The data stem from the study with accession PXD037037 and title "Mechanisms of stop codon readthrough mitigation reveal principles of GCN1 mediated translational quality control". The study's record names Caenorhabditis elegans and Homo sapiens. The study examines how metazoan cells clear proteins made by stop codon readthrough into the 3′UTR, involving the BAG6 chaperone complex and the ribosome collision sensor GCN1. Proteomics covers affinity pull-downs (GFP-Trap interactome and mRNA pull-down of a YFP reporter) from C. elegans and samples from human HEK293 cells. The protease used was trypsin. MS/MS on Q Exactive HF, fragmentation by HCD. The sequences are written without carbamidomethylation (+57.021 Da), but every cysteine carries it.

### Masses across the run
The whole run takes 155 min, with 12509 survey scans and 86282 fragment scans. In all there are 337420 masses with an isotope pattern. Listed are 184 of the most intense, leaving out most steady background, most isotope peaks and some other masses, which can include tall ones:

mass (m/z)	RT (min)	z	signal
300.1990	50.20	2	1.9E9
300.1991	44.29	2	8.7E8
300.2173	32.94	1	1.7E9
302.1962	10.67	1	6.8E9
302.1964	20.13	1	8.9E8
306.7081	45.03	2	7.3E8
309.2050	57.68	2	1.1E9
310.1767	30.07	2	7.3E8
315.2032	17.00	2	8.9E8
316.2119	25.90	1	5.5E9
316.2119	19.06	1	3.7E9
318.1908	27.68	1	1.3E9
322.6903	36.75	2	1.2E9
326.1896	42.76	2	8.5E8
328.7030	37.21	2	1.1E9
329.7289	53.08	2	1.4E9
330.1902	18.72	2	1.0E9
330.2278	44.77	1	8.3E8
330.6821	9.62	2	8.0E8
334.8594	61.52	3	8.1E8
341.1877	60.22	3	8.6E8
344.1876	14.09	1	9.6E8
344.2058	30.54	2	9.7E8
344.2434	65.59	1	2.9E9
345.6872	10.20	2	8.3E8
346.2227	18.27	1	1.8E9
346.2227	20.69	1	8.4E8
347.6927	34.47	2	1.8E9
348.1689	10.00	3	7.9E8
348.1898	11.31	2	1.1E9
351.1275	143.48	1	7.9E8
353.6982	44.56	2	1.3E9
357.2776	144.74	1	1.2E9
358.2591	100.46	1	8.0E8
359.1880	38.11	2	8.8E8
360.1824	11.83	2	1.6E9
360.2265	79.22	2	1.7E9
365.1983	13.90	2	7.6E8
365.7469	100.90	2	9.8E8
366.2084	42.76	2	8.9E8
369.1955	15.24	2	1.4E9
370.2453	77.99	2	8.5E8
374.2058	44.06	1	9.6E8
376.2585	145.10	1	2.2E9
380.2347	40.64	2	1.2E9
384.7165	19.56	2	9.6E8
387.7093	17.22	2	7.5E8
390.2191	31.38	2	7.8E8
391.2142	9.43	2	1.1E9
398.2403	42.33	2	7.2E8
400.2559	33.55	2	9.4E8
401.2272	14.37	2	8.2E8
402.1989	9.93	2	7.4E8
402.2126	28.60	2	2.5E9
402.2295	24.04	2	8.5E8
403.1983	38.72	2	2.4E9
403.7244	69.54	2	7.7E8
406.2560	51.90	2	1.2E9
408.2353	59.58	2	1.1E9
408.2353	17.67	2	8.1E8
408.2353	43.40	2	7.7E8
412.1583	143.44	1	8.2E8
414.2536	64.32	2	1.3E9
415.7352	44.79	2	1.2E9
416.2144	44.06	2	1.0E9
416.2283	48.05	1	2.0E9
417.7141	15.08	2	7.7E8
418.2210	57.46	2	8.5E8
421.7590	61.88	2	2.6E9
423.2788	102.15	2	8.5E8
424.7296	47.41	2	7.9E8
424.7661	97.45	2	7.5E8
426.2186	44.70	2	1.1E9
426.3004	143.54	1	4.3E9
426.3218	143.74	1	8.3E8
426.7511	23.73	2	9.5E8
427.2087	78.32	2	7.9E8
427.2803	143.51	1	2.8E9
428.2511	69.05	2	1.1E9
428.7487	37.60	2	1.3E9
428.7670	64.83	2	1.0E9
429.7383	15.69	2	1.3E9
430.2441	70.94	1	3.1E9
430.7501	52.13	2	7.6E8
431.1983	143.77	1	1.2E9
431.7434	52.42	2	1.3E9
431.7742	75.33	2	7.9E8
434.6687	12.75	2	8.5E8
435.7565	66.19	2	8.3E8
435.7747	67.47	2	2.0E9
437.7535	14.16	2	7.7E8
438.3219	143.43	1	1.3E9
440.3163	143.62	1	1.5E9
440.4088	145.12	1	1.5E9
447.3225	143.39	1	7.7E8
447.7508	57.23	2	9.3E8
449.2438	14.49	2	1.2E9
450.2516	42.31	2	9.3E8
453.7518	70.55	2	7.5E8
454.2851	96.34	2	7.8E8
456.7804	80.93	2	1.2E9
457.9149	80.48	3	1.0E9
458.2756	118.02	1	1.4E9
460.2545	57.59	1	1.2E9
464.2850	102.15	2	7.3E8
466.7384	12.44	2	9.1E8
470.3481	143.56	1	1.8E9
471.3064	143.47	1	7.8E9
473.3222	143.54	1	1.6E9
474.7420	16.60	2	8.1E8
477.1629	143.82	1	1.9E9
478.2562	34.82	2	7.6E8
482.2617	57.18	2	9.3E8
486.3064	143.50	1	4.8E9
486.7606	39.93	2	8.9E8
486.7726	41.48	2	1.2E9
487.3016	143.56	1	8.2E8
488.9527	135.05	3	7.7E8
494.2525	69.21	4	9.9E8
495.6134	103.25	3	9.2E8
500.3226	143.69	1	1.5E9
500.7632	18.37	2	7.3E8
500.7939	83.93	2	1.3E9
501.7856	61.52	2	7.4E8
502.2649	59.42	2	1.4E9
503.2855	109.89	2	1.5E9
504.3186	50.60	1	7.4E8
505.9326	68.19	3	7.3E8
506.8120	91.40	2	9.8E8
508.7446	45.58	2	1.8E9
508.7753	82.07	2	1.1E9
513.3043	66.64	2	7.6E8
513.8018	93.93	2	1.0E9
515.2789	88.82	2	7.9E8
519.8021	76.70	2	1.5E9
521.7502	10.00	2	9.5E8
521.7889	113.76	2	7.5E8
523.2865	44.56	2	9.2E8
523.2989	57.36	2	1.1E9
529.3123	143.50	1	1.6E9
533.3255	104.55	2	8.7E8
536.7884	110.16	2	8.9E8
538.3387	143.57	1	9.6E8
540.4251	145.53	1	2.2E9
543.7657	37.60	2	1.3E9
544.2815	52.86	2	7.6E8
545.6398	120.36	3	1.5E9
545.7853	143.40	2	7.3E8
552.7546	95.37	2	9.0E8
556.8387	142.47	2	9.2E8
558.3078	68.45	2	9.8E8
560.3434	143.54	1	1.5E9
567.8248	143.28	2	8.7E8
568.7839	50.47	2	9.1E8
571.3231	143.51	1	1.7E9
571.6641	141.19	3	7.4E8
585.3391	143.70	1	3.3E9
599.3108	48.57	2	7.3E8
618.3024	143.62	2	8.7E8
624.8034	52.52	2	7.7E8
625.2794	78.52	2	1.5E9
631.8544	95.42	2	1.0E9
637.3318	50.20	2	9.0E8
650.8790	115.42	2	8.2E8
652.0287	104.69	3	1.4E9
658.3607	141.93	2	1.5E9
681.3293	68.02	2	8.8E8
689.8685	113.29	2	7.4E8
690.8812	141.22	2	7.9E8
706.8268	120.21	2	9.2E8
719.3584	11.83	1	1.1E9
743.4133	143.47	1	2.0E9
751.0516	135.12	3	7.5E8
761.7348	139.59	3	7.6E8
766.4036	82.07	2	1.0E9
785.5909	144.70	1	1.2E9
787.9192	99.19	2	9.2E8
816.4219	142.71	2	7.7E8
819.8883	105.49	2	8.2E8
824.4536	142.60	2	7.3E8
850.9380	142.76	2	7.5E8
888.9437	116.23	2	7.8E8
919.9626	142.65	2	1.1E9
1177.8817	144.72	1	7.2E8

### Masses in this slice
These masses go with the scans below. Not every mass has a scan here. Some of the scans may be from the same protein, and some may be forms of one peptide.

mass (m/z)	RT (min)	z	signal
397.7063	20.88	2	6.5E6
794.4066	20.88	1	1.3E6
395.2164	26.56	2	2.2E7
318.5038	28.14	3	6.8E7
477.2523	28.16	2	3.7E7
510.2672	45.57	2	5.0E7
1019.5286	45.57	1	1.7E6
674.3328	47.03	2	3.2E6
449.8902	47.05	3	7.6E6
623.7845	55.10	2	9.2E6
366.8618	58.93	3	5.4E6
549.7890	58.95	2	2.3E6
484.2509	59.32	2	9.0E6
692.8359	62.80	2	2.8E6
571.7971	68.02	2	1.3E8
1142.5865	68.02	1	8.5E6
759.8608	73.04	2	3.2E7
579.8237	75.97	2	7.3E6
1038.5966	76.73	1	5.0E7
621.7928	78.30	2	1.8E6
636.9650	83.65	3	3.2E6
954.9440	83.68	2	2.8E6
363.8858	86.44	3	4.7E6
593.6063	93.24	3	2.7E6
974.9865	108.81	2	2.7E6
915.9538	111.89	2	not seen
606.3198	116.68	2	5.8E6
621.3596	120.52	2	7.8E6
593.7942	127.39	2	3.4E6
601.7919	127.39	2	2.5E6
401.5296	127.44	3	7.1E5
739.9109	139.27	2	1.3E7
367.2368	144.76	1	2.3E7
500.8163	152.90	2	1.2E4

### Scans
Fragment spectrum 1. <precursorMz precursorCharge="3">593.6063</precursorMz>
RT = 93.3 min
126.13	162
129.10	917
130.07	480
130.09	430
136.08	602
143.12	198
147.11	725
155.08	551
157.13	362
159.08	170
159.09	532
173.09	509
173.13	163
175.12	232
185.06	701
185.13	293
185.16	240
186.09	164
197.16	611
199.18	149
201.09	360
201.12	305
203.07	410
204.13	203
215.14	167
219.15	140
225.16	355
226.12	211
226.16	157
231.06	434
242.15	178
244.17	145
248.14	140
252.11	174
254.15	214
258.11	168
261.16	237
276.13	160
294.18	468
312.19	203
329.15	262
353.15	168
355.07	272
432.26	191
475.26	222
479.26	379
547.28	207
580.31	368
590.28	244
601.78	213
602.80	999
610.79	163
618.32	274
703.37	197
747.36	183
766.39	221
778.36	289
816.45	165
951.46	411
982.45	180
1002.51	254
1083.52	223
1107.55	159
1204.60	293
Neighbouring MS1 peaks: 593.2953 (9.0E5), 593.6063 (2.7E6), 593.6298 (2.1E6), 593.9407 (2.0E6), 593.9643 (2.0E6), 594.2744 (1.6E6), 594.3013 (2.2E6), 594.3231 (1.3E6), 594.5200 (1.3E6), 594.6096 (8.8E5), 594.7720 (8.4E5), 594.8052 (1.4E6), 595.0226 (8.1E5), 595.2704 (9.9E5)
Candidate peptides:
  DDITNHTTDWTGQFK (99%)
Fragment ions:
* 147.11 = y(1) +K
* 294.18 = y(2) +F
* 479.26 = y(4) +GQ
* 580.31 = y(5) +T
* 766.39 = y(6) +W
* 982.45 = y(8) +TD
* 1083.52 = y(9) +T
* 610.79 = y(10) 2+ +H
* 231.06 = b(2) +DD
* 129.10 = y(1)-H2O
* 130.09 = y(1)-NH3
* 601.78 = y(10)-H2O 2+
* 203.07 = a(2)
* 353.15 = int TNH
* 159.09 = immonium W

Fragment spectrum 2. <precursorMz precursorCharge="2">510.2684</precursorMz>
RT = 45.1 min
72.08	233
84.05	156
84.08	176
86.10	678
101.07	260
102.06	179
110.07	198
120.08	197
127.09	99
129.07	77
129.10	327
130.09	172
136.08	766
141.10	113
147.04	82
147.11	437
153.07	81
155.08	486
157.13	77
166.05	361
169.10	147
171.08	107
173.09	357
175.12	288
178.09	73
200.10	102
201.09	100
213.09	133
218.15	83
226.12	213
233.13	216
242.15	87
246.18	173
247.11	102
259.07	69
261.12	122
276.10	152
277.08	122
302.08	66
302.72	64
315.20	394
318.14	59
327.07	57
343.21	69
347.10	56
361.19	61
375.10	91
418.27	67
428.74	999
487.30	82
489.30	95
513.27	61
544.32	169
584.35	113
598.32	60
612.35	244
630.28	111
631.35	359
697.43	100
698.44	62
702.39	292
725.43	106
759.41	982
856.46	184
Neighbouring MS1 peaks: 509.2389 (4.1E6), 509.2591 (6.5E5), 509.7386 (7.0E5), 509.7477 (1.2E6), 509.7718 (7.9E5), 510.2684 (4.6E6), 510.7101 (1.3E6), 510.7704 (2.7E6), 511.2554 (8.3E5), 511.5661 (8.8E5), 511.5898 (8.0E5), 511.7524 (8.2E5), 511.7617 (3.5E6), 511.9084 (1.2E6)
Candidate peptides:
  YPGASGVNVR (99%)
Fragment ions:
* 175.12 = y(1) +R
* 487.30 = y(4) +VNV
* 544.32 = y(5) +G
* 631.35 = y(6) +S
* 702.39 = y(7) +A
* 759.41 = y(8) +G
* 856.46 = y(9) +P
* 428.74 = y(9) 2+
* 261.12 = b(2) +YP
* 318.14 = b(3) +G
* 233.13 = a(2)
* 226.12 = int PGA
* 72.08 = immonium V
* 136.08 = immonium Y

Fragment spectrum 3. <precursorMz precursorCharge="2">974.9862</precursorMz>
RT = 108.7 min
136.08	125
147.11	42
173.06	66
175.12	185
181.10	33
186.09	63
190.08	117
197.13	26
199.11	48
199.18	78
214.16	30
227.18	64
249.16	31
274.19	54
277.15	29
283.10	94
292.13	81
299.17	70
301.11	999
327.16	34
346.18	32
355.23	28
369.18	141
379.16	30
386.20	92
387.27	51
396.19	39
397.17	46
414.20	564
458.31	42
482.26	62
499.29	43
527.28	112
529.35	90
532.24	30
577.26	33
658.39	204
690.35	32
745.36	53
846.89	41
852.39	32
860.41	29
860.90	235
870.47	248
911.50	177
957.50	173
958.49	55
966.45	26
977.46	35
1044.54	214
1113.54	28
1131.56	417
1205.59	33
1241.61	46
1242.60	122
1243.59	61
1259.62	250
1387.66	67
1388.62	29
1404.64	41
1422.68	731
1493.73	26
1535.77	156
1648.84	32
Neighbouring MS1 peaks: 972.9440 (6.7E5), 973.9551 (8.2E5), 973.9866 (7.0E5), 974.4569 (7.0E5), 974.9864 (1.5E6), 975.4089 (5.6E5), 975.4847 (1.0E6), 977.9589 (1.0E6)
Candidate peptides:
  DGQLIYQSSSPDEAALVR (99%)
Fragment ions:
* 175.12 = y(1) +R
* 274.19 = y(2) +V
* 387.27 = y(3) +L
* 458.31 = y(4) +A
* 529.35 = y(5) +A
* 658.39 = y(6) +E
* 870.47 = y(8) +PD
* 957.50 = y(9) +S
* 1044.54 = y(10) +S
* 1131.56 = y(11) +S
* 1259.62 = y(12) +Q
* 1422.68 = y(13) +Y
* 1535.77 = y(14) +I
* 1648.84 = y(15) +L
* 173.06 = b(2) +DG
* 301.11 = b(3) +Q
* 414.20 = b(4) +L
* 527.28 = b(5) +I
* 690.35 = b(6) +Y
* 1241.61 = y(12)-H2O
* 1242.60 = y(12)-NH3
* 283.10 = b(3)-H2O
* 396.19 = b(4)-H2O
* 397.17 = b(4)-NH3
* 386.20 = a(4)
* 499.29 = a(5)
* 186.09 = int GQ
* 199.18 = int LI-CO
* 227.18 = int LI
* 249.16 = int IY-CO
* 277.15 = int IY
* 292.13 = int YQ
* 299.17 = int GQL
* 355.23 = int QLI
* 379.16 = int YQS
* 136.08 = immonium Y

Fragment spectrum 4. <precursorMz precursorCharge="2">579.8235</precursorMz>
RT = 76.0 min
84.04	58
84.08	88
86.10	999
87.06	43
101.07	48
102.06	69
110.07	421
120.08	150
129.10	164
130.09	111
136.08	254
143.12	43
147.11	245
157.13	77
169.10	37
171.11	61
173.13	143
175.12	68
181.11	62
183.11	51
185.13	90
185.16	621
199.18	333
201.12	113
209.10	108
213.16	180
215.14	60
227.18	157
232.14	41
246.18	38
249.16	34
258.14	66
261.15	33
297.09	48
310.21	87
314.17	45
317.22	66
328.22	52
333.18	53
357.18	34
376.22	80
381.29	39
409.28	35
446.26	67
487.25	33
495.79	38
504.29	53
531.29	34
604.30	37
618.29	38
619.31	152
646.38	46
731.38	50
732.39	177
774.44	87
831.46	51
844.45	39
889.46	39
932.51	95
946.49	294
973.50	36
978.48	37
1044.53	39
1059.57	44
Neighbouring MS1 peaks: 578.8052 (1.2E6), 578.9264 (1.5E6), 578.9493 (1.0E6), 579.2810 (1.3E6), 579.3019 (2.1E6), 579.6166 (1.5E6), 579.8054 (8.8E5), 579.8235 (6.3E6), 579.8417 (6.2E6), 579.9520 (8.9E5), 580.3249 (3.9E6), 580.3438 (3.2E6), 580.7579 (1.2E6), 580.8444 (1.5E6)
Candidate peptides:
  VLGDGASLEAVK (99%)
Fragment ions:
* 147.11 = y(1) +K
* 246.18 = y(2) +V
* 317.22 = y(3) +A
* 446.26 = y(4) +E
* 646.38 = y(6) +SL
* 774.44 = y(8) +GA
* 889.46 = y(9) +D
* 946.49 = y(10) +G
* 1059.57 = y(11) +L
* 213.16 = b(2) +VL
* 129.10 = y(1)-H2O
* 130.09 = y(1)-NH3
* 185.16 = a(2)
* 314.17 = int LEA
* 84.04 = immonium E-H2O
* 84.08 = immonium K-NH3
* 86.10 = immonium L/I
* 102.06 = immonium E

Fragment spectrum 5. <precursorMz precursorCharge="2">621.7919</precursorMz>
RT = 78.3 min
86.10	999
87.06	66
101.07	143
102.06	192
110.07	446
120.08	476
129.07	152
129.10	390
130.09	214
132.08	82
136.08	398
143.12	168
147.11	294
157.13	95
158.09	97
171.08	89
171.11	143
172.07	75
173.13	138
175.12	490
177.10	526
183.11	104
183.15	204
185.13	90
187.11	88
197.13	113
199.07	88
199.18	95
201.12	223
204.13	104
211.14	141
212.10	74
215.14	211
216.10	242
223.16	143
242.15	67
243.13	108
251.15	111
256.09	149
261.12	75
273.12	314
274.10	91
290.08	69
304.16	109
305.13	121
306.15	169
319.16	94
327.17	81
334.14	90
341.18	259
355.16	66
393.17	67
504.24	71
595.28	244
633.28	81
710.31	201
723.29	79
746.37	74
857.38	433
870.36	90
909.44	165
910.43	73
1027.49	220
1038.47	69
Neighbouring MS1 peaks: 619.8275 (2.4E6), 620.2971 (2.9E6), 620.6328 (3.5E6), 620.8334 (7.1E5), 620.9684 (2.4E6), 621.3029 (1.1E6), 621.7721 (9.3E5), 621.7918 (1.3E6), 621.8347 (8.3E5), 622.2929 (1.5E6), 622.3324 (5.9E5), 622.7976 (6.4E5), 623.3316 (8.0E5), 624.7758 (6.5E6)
Candidate peptides:
  TNGLFDQYER (99%)
Fragment ions:
* 175.12 = y(1) +R
* 304.16 = y(2) +E
* 595.28 = y(4) +QY
* 710.31 = y(5) +D
* 857.38 = y(6) +F
* 1027.49 = y(8) +GL
* 216.10 = b(2) +TN
* 273.12 = b(3) +G
* 158.09 = y(1)-NH3
* 199.07 = b(2)-NH3
* 256.09 = b(3)-NH3
* 504.24 = int LFDQ
* 86.10 = immonium L/I
* 87.06 = immonium N
* 101.07 = immonium Q
* 102.06 = immonium E
* 120.08 = immonium F
* 136.08 = immonium Y

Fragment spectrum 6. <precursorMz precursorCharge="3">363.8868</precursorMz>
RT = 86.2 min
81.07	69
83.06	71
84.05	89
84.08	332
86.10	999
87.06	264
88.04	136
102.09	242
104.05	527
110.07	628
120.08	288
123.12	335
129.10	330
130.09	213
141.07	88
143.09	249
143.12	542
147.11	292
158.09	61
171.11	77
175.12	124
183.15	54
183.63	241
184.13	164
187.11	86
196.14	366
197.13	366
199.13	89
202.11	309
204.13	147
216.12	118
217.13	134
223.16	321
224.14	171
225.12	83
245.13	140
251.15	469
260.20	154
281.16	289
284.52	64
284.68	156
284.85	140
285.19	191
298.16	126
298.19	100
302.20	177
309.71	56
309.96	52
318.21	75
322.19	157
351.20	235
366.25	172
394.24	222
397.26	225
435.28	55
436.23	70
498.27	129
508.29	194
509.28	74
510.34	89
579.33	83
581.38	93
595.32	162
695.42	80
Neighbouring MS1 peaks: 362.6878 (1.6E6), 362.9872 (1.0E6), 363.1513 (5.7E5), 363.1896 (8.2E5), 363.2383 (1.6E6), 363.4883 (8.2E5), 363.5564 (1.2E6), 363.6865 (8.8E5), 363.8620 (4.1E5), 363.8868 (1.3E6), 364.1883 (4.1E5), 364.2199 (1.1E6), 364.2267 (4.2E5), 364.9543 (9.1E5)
Candidate peptides:
  [Gln->pyro-Glu]-QLGINALHIK (99%)
Fragment ions:
* 147.11 = y(1) +K
* 260.20 = y(2) +I
* 397.26 = y(3) +H
* 199.13 = y(3) 2+
* 510.34 = y(4) +L
* 581.38 = y(5) +A
* 695.42 = y(6) +N
* 225.12 = b(2) +[Gln->pyro-Glu]-QL
* 129.10 = y(1)-H2O
* 130.09 = y(1)-NH3
* 84.05 = a(1)
* 197.13 = a(2)
* 322.19 = int ALH
* 436.23 = int NALH
* 84.08 = immonium K-NH3
* 86.10 = immonium L/I
* 87.06 = immonium N
* 110.07 = immonium H

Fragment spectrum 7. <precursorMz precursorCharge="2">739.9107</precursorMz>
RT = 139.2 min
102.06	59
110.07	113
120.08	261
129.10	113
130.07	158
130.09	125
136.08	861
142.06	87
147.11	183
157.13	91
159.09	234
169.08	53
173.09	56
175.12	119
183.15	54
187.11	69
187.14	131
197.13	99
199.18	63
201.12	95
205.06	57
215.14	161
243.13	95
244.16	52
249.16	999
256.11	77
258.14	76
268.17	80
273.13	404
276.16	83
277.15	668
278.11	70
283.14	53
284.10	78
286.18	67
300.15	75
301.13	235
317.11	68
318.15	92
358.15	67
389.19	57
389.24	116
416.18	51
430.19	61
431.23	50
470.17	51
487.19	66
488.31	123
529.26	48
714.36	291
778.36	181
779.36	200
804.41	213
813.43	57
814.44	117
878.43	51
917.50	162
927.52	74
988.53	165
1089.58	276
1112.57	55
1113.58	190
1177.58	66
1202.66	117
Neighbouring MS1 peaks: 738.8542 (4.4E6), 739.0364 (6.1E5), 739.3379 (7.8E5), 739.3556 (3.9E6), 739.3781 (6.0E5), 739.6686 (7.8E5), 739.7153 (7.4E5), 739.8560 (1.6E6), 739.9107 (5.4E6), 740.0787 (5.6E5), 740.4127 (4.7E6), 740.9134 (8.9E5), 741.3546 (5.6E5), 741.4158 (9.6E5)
Candidate peptides:
  YLITALSNDVLEK (99%)
Fragment ions:
* 147.11 = y(1) +K
* 276.16 = y(2) +E
* 389.24 = y(3) +L
* 488.31 = y(4) +V
* 804.41 = y(7) +SND
* 917.50 = y(8) +L
* 988.53 = y(9) +A
* 1089.58 = y(10) +T
* 1202.66 = y(11) +I
* 277.15 = b(2) +YL
* 129.10 = y(1)-H2O
* 130.09 = y(1)-NH3
* 258.14 = y(2)-H2O
* 249.16 = a(2)
* 173.09 = int TA
* 187.14 = int IT-CO
* 197.13 = int IT-H2O
* 201.12 = int LS
* 215.14 = int IT
* 243.13 = int LE
* 268.17 = int ITA-H2O
* 286.18 = int ITA
* 317.11 = int SND
* 416.18 = int SNDV
* 430.19 = int LSND
* 102.06 = immonium E
* 136.08 = immonium Y

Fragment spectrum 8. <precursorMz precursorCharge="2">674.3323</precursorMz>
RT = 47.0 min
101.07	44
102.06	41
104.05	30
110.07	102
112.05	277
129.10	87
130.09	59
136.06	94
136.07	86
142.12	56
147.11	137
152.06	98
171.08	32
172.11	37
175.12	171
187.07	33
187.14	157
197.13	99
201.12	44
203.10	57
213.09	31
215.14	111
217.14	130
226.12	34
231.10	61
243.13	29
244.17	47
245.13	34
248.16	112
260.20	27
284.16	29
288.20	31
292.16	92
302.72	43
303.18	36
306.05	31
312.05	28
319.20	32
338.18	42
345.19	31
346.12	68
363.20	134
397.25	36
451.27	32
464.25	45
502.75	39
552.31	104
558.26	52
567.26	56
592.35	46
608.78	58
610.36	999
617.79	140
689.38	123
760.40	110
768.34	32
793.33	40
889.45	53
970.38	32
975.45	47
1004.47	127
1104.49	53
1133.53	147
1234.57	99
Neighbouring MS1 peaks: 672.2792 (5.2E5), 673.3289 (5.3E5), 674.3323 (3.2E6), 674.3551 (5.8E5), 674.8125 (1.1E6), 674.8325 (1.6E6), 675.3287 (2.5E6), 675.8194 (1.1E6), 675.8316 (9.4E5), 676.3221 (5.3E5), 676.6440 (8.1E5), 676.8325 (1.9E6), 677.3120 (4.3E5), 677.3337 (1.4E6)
Candidate peptides:
  ITEDEAHTLYR (99%)
Fragment ions:
* 175.12 = y(1) +R
* 338.18 = y(2) +Y
* 451.27 = y(3) +L
* 552.31 = y(4) +T
* 689.38 = y(5) +H
* 345.19 = y(5) 2+
* 760.40 = y(6) +A
* 889.45 = y(7) +E
* 1004.47 = y(8) +D
* 502.75 = y(8) 2+
* 1133.53 = y(9) +E
* 567.26 = y(9) 2+
* 1234.57 = y(10) +T
* 617.79 = y(10) 2+
* 215.14 = b(2) +IT
* 558.26 = y(9)-H2O 2+
* 608.78 = y(10)-H2O 2+
* 197.13 = b(2)-H2O
* 187.14 = a(2)
* 346.12 = int TED
* 102.06 = immonium E
* 110.07 = immonium H
* 136.07 = immonium Y

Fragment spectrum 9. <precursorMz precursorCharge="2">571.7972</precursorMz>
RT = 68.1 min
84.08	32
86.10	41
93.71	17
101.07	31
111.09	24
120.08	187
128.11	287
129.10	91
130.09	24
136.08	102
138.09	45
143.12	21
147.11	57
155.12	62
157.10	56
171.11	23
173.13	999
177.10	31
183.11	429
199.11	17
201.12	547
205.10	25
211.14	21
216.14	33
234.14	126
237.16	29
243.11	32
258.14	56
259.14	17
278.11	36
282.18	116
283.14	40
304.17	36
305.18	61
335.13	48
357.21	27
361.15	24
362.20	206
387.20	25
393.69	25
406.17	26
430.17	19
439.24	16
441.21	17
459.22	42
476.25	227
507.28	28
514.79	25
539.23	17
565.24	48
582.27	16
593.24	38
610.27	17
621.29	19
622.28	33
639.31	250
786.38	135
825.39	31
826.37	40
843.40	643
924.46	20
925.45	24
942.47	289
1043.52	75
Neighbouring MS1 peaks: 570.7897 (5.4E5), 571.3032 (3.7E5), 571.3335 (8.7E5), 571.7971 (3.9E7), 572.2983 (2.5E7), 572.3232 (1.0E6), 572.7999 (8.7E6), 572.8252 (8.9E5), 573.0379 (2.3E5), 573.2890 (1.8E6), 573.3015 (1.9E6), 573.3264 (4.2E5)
Candidate peptides:
  VTVGFYNGASK (99%)
Fragment ions:
* 147.11 = y(1) +K
* 234.14 = y(2) +S
* 305.18 = y(3) +A
* 362.20 = y(4) +G
* 476.25 = y(5) +N
* 639.31 = y(6) +Y
* 786.38 = y(7) +F
* 393.69 = y(7) 2+
* 843.40 = y(8) +G
* 942.47 = y(9) +V
* 1043.52 = y(10) +T
* 201.12 = b(2) +VT
* 357.21 = b(4) +VG
* 129.10 = y(1)-H2O
* 130.09 = y(1)-NH3
* 216.14 = y(2)-H2O
* 459.22 = y(5)-NH3
* 622.28 = y(6)-NH3
* 825.39 = y(8)-H2O
* 826.37 = y(8)-NH3
* 924.46 = y(9)-H2O
* 925.45 = y(9)-NH3
* 183.11 = b(2)-H2O
* 282.18 = b(3)-H2O
* 173.13 = a(2)
* 157.10 = int VG
* 177.10 = int GF-CO
* 205.10 = int GF
* 243.11 = int NGA
* 258.14 = int TVG
* 278.11 = int YN
* 304.17 = int VGF
* 335.13 = int YNG
* 406.17 = int YNGA
* 84.08 = immonium K-NH3
* 120.08 = immonium F
* 136.08 = immonium Y

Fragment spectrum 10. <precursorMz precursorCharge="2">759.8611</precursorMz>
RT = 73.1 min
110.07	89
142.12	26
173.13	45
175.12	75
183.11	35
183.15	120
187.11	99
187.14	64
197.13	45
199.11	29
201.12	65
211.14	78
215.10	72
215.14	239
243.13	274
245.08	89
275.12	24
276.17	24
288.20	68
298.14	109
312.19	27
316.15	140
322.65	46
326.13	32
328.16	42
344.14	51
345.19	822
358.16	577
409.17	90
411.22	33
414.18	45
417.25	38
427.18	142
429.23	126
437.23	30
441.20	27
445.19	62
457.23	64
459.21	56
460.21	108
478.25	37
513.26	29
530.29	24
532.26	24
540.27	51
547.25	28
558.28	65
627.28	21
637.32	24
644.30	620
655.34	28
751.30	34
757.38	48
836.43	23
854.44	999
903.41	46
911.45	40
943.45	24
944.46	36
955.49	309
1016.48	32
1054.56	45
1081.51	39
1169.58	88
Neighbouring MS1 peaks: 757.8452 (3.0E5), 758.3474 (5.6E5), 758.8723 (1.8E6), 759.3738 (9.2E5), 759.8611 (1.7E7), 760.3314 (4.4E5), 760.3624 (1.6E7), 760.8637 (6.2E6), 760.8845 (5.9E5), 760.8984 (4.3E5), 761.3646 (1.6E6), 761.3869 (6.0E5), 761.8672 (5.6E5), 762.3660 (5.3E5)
Candidate peptides:
  IEDVTPIP[Oxidation]SDCTR (70%)
Fragment ions:
* 175.12 = y(1) +R
* 276.17 = y(2) +T
* 751.30 = y(6)
* 243.13 = b(2) +IE
* 358.16 = b(3) +D
* 457.23 = b(4) +V
* 558.28 = b(5) +T
* 655.34 = b(6) +P
* 540.27 = b(5)-H2O
* 637.32 = b(6)-H2O
* 215.14 = a(2)
* 429.23 = a(4)
* 530.29 = a(5)
* 298.14 = int DVT-H2O
* 312.19 = int TPI
* 316.15 = int DVT
* 326.13 = int EDV-H2O
* 344.14 = int EDV
* 411.22 = int PIP[Oxidation]S
* 445.19 = int EDVT

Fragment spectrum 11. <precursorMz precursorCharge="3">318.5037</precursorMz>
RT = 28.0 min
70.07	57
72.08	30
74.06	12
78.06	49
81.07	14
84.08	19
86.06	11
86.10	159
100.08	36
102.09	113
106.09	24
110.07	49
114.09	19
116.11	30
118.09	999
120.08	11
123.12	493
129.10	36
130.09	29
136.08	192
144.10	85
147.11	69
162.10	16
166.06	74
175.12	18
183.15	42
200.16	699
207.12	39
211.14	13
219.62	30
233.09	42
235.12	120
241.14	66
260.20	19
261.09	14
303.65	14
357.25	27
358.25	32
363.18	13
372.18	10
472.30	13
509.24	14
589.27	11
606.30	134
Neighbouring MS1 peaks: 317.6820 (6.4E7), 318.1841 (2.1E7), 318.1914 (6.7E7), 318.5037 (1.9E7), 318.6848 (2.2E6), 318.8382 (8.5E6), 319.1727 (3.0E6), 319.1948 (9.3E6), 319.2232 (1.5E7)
Candidate peptides:
  LPHPGYNR (95%)
Fragment ions:
* 175.12 = y(1) +R
* 509.24 = y(4) +GYN
* 606.30 = y(5) +P
* 303.65 = y(5) 2+
* 372.18 = y(6) 2+ +H
* 211.14 = b(2) +LP
* 589.27 = y(5)-NH3
* 183.15 = a(2)
* 70.07 = immonium P
* 86.10 = immonium L/I
* 110.07 = immonium H
* 136.08 = immonium Y

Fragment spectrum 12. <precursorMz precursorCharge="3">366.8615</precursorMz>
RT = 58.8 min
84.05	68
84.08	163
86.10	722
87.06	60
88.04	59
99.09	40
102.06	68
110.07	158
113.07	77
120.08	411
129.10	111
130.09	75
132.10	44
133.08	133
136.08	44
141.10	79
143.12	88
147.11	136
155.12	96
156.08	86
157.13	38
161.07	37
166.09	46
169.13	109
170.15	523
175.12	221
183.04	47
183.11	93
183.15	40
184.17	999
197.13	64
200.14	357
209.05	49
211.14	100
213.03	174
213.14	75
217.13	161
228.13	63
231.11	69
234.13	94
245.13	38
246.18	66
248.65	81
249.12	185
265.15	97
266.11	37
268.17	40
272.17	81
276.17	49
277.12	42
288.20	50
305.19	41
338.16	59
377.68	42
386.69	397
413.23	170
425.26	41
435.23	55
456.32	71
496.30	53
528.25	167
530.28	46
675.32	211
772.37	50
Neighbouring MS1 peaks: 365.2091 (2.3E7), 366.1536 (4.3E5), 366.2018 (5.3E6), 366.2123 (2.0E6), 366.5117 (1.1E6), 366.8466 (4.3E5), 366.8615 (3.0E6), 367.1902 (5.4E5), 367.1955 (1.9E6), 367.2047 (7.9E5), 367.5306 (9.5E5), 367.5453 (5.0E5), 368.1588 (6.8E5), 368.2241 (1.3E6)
Candidate peptides:
  NIVPFDHTR (99%)
Fragment ions:
* 175.12 = y(1) +R
* 276.17 = y(2) +T
* 413.23 = y(3) +H
* 528.25 = y(4) +D
* 675.32 = y(5) +F
* 338.16 = y(5) 2+
* 772.37 = y(6) +P
* 386.69 = y(6) 2+
* 228.13 = b(2) +NI
* 377.68 = y(6)-H2O 2+
* 87.06 = a(1)
* 200.14 = a(2)
* 86.10 = immonium L/I
* 88.04 = immonium D
* 110.07 = immonium H
* 120.08 = immonium F

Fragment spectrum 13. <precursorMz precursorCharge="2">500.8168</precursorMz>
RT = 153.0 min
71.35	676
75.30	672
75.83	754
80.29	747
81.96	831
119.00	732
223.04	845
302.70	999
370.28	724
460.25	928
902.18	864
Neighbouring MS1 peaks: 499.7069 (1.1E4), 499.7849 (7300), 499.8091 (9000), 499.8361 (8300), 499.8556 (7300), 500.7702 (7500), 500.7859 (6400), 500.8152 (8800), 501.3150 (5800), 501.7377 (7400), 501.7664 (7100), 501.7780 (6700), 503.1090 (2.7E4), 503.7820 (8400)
Candidate peptides: no confident match

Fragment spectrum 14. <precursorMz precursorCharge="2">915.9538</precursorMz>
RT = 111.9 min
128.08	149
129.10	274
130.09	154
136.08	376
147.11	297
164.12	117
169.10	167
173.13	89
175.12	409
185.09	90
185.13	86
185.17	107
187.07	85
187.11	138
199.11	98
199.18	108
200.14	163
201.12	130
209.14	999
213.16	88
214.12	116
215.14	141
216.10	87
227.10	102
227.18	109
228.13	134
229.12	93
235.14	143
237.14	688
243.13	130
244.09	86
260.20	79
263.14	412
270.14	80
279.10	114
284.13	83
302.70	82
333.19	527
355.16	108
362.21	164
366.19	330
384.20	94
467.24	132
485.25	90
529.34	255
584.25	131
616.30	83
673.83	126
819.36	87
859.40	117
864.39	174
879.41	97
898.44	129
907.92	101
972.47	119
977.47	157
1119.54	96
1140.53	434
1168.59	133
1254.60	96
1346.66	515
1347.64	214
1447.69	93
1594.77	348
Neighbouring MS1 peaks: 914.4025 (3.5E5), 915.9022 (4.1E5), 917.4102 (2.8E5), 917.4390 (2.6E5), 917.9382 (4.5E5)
Candidate peptides:
  HVFTPEQLHFFDGTR (90%)
Fragment ions:
* 175.12 = y(1) +R
* 333.19 = y(3) +GT
* 879.41 = y(7)
* 1346.66 = y(11)
* 673.83 = y(11) 2+
* 1447.69 = y(12) +T
* 1594.77 = y(13) +F
* 237.14 = b(2) +HV
* 384.20 = b(3) +F
* 485.25 = b(4) +T
* 616.30 = y(10)-H2O 2+
* 366.19 = b(3)-H2O
* 467.24 = b(4)-H2O
* 209.14 = a(2)
* 355.16 = int PEQ

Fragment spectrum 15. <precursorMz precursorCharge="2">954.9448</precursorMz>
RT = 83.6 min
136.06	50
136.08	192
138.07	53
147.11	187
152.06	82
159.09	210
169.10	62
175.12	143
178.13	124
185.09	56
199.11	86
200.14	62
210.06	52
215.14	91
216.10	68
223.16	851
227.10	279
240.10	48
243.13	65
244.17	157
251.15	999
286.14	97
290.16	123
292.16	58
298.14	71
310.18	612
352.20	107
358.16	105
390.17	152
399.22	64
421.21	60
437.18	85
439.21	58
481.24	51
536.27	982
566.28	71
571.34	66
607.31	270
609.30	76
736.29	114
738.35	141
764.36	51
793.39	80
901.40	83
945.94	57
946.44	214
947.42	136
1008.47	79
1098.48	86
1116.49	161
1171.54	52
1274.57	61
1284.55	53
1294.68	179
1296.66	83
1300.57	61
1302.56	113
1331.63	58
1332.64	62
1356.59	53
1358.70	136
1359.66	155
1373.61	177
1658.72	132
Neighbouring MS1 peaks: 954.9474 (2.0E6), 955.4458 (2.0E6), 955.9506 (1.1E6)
Candidate peptides:
  HLTEQEYSQWAPEYK (99%)
Fragment ions:
* 147.11 = y(1) +K
* 310.18 = y(2) +Y
* 439.21 = y(3) +E
* 536.27 = y(4) +P
* 607.31 = y(5) +A
* 793.39 = y(6) +W
* 1008.47 = y(8) +SQ
* 1171.54 = y(9) +Y
* 1300.57 = y(10) +E
* 1658.72 = y(13) +TEQ
* 251.15 = b(2) +HL
* 352.20 = b(3) +T
* 481.24 = b(4) +E
* 609.30 = b(5) +Q
* 738.35 = b(6) +E
* 901.40 = b(7) +Y
* 1116.49 = b(9) +SQ
* 1302.56 = b(10) +W
* 1373.61 = b(11) +A
* 292.16 = y(2)-H2O
* 421.21 = y(3)-H2O
* 1098.48 = b(9)-H2O
* 1284.55 = b(10)-H2O
* 1356.59 = b(11)-NH3
* 223.16 = a(2)
* 1274.57 = a(10)
* 945.94 = prec-H2O 2+
* 946.44 = prec-NH3 2+
* 169.10 = int AP
* 199.11 = int PE-CO
* 215.14 = int LT
* 216.10 = int SQ
* 227.10 = int PE
* 298.14 = int APE
* 390.17 = int PEY
* 136.08 = immonium Y
* 159.09 = immonium W

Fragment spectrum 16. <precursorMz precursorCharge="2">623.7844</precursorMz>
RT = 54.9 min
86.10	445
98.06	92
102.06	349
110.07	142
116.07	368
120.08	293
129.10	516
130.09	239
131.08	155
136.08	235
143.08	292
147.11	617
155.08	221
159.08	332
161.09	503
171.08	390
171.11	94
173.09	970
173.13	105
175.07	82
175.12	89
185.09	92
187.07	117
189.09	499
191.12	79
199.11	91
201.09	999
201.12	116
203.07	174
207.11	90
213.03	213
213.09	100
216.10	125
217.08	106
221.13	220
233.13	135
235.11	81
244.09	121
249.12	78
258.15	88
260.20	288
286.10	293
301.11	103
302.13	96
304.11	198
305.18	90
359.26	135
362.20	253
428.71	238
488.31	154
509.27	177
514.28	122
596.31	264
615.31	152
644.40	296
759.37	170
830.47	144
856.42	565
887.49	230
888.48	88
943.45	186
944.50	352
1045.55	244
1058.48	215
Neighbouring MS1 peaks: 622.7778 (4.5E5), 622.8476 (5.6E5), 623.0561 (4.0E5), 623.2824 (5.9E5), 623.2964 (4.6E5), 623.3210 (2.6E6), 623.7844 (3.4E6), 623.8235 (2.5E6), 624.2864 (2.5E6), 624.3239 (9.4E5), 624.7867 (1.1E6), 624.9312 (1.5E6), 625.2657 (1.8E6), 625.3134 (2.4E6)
Candidate peptides:
  STDSPYSFGGTK (99%)
Fragment ions:
* 147.11 = y(1) +K
* 305.18 = y(3) +GT
* 362.20 = y(4) +G
* 509.27 = y(5) +F
* 596.31 = y(6) +S
* 759.37 = y(7) +Y
* 856.42 = y(8) +P
* 428.71 = y(8) 2+
* 943.45 = y(9) +S
* 1058.48 = y(10) +D
* 189.09 = b(2) +ST
* 304.11 = b(3) +D
* 129.10 = y(1)-H2O
* 130.09 = y(1)-NH3
* 171.08 = b(2)-H2O
* 286.10 = b(3)-H2O
* 161.09 = a(2)
* 216.10 = int GGT
* 120.08 = immonium F
* 136.08 = immonium Y
Likely also present: AETGGGEGVEVLK, 2+, precursor 623.32. Ions: b(2) 201.09, y(2) 260.20, b(3) 302.13, y(3) 359.26, y(4) 488.31, y(6) 644.40, y(8) 830.47, y(9) 887.49, y(10) 944.50, y(11) 1045.55

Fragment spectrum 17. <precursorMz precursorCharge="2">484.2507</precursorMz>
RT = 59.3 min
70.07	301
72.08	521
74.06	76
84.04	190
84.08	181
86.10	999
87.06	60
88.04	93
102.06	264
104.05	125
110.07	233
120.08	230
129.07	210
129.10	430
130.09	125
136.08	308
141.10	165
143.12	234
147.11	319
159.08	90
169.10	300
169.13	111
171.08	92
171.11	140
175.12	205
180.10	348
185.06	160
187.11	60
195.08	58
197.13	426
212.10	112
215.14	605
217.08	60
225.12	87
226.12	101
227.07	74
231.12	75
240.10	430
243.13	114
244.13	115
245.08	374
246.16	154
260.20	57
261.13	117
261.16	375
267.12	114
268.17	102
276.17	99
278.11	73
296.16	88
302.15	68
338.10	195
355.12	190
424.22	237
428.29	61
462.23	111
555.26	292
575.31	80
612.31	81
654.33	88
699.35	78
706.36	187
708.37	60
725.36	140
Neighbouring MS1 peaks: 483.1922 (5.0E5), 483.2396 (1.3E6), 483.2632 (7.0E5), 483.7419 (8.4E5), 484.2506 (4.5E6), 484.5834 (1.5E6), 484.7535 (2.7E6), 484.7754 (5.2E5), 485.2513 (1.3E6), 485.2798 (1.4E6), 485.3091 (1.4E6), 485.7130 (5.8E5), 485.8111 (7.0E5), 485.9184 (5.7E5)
Candidate peptides:
  ELAVMYNK (99%)
Fragment ions:
* 147.11 = y(1) +K
* 261.16 = y(2) +N
* 424.22 = y(3) +Y
* 555.26 = y(4) +M
* 654.33 = y(5) +V
* 725.36 = y(6) +A
* 243.13 = b(2) +EL
* 129.10 = y(1)-H2O
* 130.09 = y(1)-NH3
* 244.13 = y(2)-NH3
* 225.12 = b(2)-H2O
* 296.16 = b(3)-H2O
* 102.06 = a(1)
* 215.14 = a(2)
* 302.15 = int AVM
* 72.08 = immonium V
* 84.04 = immonium E-H2O
* 84.08 = immonium K-NH3
* 86.10 = immonium L/I
* 87.06 = immonium N
* 104.05 = immonium M
* 136.08 = immonium Y

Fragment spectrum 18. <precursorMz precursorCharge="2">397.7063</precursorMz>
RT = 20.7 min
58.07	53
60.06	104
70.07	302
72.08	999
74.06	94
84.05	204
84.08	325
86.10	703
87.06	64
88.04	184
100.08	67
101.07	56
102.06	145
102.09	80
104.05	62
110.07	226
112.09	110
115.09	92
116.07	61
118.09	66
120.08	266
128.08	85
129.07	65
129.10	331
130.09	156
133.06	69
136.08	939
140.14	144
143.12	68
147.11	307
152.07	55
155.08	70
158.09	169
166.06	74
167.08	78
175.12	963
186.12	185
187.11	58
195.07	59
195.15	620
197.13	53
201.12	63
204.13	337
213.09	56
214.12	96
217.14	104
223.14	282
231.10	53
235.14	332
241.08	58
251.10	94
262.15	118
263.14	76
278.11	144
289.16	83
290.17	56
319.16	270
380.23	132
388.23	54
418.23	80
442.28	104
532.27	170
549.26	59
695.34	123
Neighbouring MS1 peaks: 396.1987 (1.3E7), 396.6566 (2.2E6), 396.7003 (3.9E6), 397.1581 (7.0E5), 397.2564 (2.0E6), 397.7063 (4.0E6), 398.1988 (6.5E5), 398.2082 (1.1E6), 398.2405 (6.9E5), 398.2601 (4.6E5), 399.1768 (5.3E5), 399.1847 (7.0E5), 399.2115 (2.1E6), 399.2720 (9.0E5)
Candidate peptides:
  VYNVDGK (99%)
Fragment ions:
* 147.11 = y(1) +K
* 204.13 = y(2) +G
* 319.16 = y(3) +D
* 418.23 = y(4) +V
* 532.27 = y(5) +N
* 695.34 = y(6) +Y
* 263.14 = b(2) +VY
* 129.10 = y(1)-H2O
* 130.09 = y(1)-NH3
* 186.12 = y(2)-H2O
* 187.11 = y(2)-NH3
* 235.14 = a(2)
* 72.08 = immonium V
* 84.08 = immonium K-NH3
* 87.06 = immonium N
* 88.04 = immonium D
* 136.08 = immonium Y

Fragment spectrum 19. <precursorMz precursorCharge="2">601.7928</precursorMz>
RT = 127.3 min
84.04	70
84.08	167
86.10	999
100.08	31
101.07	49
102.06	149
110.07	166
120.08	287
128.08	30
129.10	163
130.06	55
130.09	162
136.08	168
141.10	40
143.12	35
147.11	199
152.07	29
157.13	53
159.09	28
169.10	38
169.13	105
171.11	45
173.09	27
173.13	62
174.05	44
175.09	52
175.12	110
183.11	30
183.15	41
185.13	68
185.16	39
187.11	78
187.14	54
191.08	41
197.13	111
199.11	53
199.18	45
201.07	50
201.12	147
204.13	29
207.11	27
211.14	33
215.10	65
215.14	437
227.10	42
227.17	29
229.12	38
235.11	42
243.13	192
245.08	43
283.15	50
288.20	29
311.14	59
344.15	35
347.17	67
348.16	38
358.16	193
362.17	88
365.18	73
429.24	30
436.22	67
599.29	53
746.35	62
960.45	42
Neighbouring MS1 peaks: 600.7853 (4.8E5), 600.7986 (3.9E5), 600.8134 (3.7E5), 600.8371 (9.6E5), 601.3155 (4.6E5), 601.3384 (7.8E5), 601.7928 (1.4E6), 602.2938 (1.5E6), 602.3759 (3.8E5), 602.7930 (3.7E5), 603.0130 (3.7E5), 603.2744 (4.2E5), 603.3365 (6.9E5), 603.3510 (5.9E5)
Candidate peptides:
  LEDVFYAW[Dioxidation]K (90%)
Fragment ions:
* 147.11 = y(1) +K
* 365.18 = y(2) +W[Dioxidation]
* 436.22 = y(3) +A
* 599.29 = y(4) +Y
* 746.35 = y(5) +F
* 960.45 = y(7) +DV
* 243.13 = b(2) +LE
* 358.16 = b(3) +D
* 129.10 = y(1)-H2O
* 130.09 = y(1)-NH3
* 347.17 = y(2)-H2O
* 348.16 = y(2)-NH3
* 215.14 = a(2)
* 187.11 = int DV-CO
* 207.11 = int YA-CO
* 215.10 = int DV
* 235.11 = int YA
* 245.08 = int ED
* 283.15 = int FY-CO
* 311.14 = int FY
* 344.15 = int EDV
* 362.17 = int DVF
* 84.04 = immonium E-H2O
* 84.08 = immonium K-NH3
* 86.10 = immonium L/I
* 102.06 = immonium E
* 120.08 = immonium F
* 136.08 = immonium Y
* 159.09 = immonium W

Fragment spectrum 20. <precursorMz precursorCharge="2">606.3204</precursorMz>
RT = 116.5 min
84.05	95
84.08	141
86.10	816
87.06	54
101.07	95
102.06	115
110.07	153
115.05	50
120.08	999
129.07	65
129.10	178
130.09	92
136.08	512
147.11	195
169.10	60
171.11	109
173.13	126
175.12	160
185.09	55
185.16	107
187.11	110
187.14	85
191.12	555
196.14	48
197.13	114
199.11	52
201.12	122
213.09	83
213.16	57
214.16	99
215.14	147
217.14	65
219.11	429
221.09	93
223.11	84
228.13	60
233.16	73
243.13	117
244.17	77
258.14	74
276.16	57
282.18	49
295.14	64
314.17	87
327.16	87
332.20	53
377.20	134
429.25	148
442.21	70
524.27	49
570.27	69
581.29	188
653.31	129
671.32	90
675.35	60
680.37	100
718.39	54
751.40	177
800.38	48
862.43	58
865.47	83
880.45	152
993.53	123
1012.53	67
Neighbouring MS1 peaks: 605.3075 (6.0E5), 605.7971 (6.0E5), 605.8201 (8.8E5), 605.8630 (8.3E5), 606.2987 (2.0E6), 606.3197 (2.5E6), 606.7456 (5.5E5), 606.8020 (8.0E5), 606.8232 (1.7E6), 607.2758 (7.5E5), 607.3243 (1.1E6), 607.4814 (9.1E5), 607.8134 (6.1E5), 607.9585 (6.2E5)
Candidate peptides:
  AFLEAVGFTEK (99%)
Fragment ions:
* 147.11 = y(1) +K
* 276.16 = y(2) +E
* 377.20 = y(3) +T
* 524.27 = y(4) +F
* 581.29 = y(5) +G
* 680.37 = y(6) +V
* 751.40 = y(7) +A
* 880.45 = y(8) +E
* 993.53 = y(9) +L
* 219.11 = b(2) +AF
* 332.20 = b(3) +L
* 129.10 = y(1)-H2O
* 130.09 = y(1)-NH3
* 258.14 = y(2)-H2O
* 862.43 = y(8)-H2O
* 191.12 = a(2)
* 171.11 = int AV
* 215.14 = int LE-CO
* 228.13 = int AVG
* 243.13 = int LE
* 314.17 = int LEA
* 84.05 = immonium E-H2O
* 84.08 = immonium K-NH3
* 86.10 = immonium L/I
* 102.06 = immonium E
* 120.08 = immonium F

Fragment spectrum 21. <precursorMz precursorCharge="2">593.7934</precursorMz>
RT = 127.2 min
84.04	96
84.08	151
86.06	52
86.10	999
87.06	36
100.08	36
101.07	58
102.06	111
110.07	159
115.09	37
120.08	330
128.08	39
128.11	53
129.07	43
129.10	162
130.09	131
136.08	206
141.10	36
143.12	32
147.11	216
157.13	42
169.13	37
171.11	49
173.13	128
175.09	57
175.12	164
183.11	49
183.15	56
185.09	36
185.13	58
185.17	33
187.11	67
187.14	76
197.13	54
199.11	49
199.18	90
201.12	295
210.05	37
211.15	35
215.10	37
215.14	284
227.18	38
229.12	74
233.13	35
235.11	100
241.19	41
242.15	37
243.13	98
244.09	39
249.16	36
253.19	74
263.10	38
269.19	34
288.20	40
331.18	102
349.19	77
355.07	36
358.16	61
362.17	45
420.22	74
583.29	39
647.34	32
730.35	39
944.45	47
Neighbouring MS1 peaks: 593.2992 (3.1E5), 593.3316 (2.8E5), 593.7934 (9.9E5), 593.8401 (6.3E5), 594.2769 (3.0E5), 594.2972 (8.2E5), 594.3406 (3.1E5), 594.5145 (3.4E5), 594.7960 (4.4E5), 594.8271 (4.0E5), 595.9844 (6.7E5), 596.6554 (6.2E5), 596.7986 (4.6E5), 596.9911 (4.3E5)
Compared with scan 19, the neutral mass is about 16.00 Da lighter. Shared peaks include that scan's b(2), b(3) and y(1). Shifted by that mass: that scan's y(2) to 349.19, y(3) to 420.22, y(4) to 583.29, y(5) to 730.35, y(7) to 944.45.
Candidate peptides:
  LEDVFYAW[Oxidation]K (90%)
Fragment ions:
* 147.11 = y(1) +K
* 349.19 = y(2) +W[Oxidation]
* 420.22 = y(3) +A
* 583.29 = y(4) +Y
* 730.35 = y(5) +F
* 944.45 = y(7) +DV
* 243.13 = b(2) +LE
* 358.16 = b(3) +D
* 129.10 = y(1)-H2O
* 130.09 = y(1)-NH3
* 331.18 = y(2)-H2O
* 215.14 = a(2)
* 187.11 = int DV-CO
* 215.10 = int DV
* 235.11 = int YA
* 362.17 = int DVF
* 84.04 = immonium E-H2O
* 84.08 = immonium K-NH3
* 86.10 = immonium L/I
* 102.06 = immonium E
* 120.08 = immonium F
* 136.08 = immonium Y

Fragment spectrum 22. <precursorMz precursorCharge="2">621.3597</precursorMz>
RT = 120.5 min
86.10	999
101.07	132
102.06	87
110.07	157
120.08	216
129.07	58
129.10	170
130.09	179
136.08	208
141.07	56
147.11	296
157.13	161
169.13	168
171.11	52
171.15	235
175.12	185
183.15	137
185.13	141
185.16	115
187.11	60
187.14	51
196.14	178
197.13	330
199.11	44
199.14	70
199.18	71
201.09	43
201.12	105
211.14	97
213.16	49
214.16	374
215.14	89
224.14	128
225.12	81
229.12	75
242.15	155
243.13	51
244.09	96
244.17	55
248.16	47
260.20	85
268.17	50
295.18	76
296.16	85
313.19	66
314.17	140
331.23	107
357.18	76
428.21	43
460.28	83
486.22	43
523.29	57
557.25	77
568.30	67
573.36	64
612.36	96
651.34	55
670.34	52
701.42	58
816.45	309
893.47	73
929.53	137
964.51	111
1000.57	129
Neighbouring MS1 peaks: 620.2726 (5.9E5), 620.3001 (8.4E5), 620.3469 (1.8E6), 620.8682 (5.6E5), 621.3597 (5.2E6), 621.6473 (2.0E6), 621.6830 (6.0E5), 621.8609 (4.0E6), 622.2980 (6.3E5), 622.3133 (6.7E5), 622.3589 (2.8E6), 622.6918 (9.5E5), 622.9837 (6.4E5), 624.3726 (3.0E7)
Candidate peptides:
  QLALDQLEAIK (99%)
Fragment ions:
* 147.11 = y(1) +K
* 260.20 = y(2) +I
* 331.23 = y(3) +A
* 460.28 = y(4) +E
* 573.36 = y(5) +L
* 701.42 = y(6) +Q
* 816.45 = y(7) +D
* 929.53 = y(8) +L
* 1000.57 = y(9) +A
* 242.15 = b(2) +QL
* 313.19 = b(3) +A
* 129.10 = y(1)-H2O
* 130.09 = y(1)-NH3
* 224.14 = b(2)-H2O
* 225.12 = b(2)-NH3
* 295.18 = b(3)-H2O
* 296.16 = b(3)-NH3
* 523.29 = b(5)-H2O
* 651.34 = b(6)-H2O
* 893.47 = b(8)-H2O
* 964.51 = b(9)-H2O
* 101.07 = a(1)
* 214.16 = a(2)
* 612.36 = prec-H2O 2+
* 157.13 = int LA-CO
* 185.13 = int LA
* 201.09 = int EA
* 201.12 = int LD-CO
* 215.14 = int LE-CO
* 229.12 = int LD
* 243.13 = int LE
* 244.09 = int DQ
* 314.17 = int LEA
* 357.18 = int LDQ
* 428.21 = int ALDQ
* 486.22 = int DQLE
* 86.10 = immonium L/I
* 102.06 = immonium E

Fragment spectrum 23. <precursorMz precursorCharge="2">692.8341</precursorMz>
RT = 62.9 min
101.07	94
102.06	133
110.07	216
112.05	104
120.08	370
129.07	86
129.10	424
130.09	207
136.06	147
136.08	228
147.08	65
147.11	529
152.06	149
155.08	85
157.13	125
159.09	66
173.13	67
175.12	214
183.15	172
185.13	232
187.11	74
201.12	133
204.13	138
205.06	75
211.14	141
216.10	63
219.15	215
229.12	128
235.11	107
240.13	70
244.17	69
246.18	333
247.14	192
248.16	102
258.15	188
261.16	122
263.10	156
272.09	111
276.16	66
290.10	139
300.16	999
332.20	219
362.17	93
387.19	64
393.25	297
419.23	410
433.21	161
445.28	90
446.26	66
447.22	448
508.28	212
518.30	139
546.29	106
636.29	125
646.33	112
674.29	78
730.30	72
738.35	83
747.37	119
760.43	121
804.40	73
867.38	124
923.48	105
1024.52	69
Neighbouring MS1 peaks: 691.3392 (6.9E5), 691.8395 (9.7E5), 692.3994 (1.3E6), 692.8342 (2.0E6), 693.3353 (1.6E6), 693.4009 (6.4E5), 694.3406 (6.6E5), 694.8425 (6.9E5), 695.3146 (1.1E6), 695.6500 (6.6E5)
Candidate peptides:
  SSDATYSVELGQK (95%)
Fragment ions:
* 147.11 = y(1) +K
* 332.20 = y(3) +GQ
* 445.28 = y(4) +L
* 760.43 = y(7) +SVE
* 923.48 = y(8) +Y
* 1024.52 = y(9) +T
* 290.10 = b(3) +SSD
* 129.10 = y(1)-H2O
* 130.09 = y(1)-NH3
* 258.15 = y(2)-NH3
* 272.09 = b(3)-H2O
* 147.08 = a(2)
* 101.07 = immonium Q
* 102.06 = immonium E
* 136.08 = immonium Y

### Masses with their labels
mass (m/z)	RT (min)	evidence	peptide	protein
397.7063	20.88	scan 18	VYNVDGK	tag-131
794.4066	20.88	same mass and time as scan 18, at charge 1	VYNVDGK	tag-131
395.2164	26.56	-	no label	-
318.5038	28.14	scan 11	LPHPGYNR	FIP (Fungus-Induced Protein) Related (Q23604)
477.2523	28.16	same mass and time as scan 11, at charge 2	LPHPGYNR	FIP (Fungus-Induced Protein) Related (Q23604)
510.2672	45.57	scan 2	YPGASGVNVR	dod-19
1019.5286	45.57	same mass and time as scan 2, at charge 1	YPGASGVNVR	dod-19
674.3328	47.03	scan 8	ITEDEAHTLYR	CCHC-type domain-containing protein (P91223)
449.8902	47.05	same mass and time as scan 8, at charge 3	ITEDEAHTLYR	CCHC-type domain-containing protein (P91223)
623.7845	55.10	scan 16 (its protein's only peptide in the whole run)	STDSPYSFGGTK	ufbp-1 (rests on one peptide)
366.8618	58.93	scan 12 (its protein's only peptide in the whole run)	NIVPFDHTR	ptp-2 (rests on one peptide)
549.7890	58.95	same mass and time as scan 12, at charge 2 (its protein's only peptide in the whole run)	NIVPFDHTR	ptp-2 (rests on one peptide)
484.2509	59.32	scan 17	ELAVMYNK	tat-1
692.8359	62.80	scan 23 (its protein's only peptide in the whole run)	SSDATYSVELGQK	atg-16.2 (rests on one peptide)
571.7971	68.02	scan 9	VTVGFYNGASK	dod-19
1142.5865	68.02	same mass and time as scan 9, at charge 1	VTVGFYNGASK	dod-19
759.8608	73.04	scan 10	IEDVTPIP[Oxidation]SDCTR (uncertain)	rps-14, if the peptide is right
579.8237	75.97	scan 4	VLGDGASLEAVK	CCHC-type domain-containing protein (P91223)
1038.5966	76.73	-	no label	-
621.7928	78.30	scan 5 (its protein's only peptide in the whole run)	TNGLFDQYER	ram-2 (rests on one peptide)
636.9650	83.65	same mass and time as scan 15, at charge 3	HLTEQEYSQWAPEYK	tat-1
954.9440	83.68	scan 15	HLTEQEYSQWAPEYK	tat-1
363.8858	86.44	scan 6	[Gln->pyro-Glu]-QLGINALHIK	rps-14
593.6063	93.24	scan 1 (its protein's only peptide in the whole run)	DDITNHTTDWTGQFK	dhgd-1 (rests on one peptide)
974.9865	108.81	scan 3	DGQLIYQSSSPDEAALVR	tat-1
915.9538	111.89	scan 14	HVFTPEQLHFFDGTR	tag-131
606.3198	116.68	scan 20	AFLEAVGFTEK	ubxn-6
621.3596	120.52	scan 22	QLALDQLEAIK	VWFA domain-containing protein (O76602)
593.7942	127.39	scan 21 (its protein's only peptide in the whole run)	LEDVFYAW[Oxidation]K	C29H12.2 (rests on one peptide)
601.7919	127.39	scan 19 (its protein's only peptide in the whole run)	LEDVFYAW[Dioxidation]K	C29H12.2 (rests on one peptide)
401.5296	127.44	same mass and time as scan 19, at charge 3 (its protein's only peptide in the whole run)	LEDVFYAW[Dioxidation]K	C29H12.2 (rests on one peptide)
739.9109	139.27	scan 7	YLITALSNDVLEK	dod-19
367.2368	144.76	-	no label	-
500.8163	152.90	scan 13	no label	-

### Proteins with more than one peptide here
- Scans 2, 7 and 9: 3 peptides of IgGFc_binding domain-containing protein (dod-19, O61874). These scans cover residues 94-106, 274-283 and 292-302 of its 406 residues.
- Scans 3, 15 and 17: 3 peptides of Phospholipid-transporting ATPase tat-1 (tat-1, Q9U280). These scans cover residues 456-473, 577-591 and 1046-1053 of its 1139 residues.
- Scans 4 and 8: 2 peptides of CCHC-type domain-containing protein (CELE_F07E5.5, P91223). These scans cover residues 148-158 and 176-187 of its 384 residues.
- Scans 14 and 18: 2 peptides of Neuferricin homolog (tag-131, Q9XXA7). These scans cover residues 99-113 and 126-132 of its 326 residues.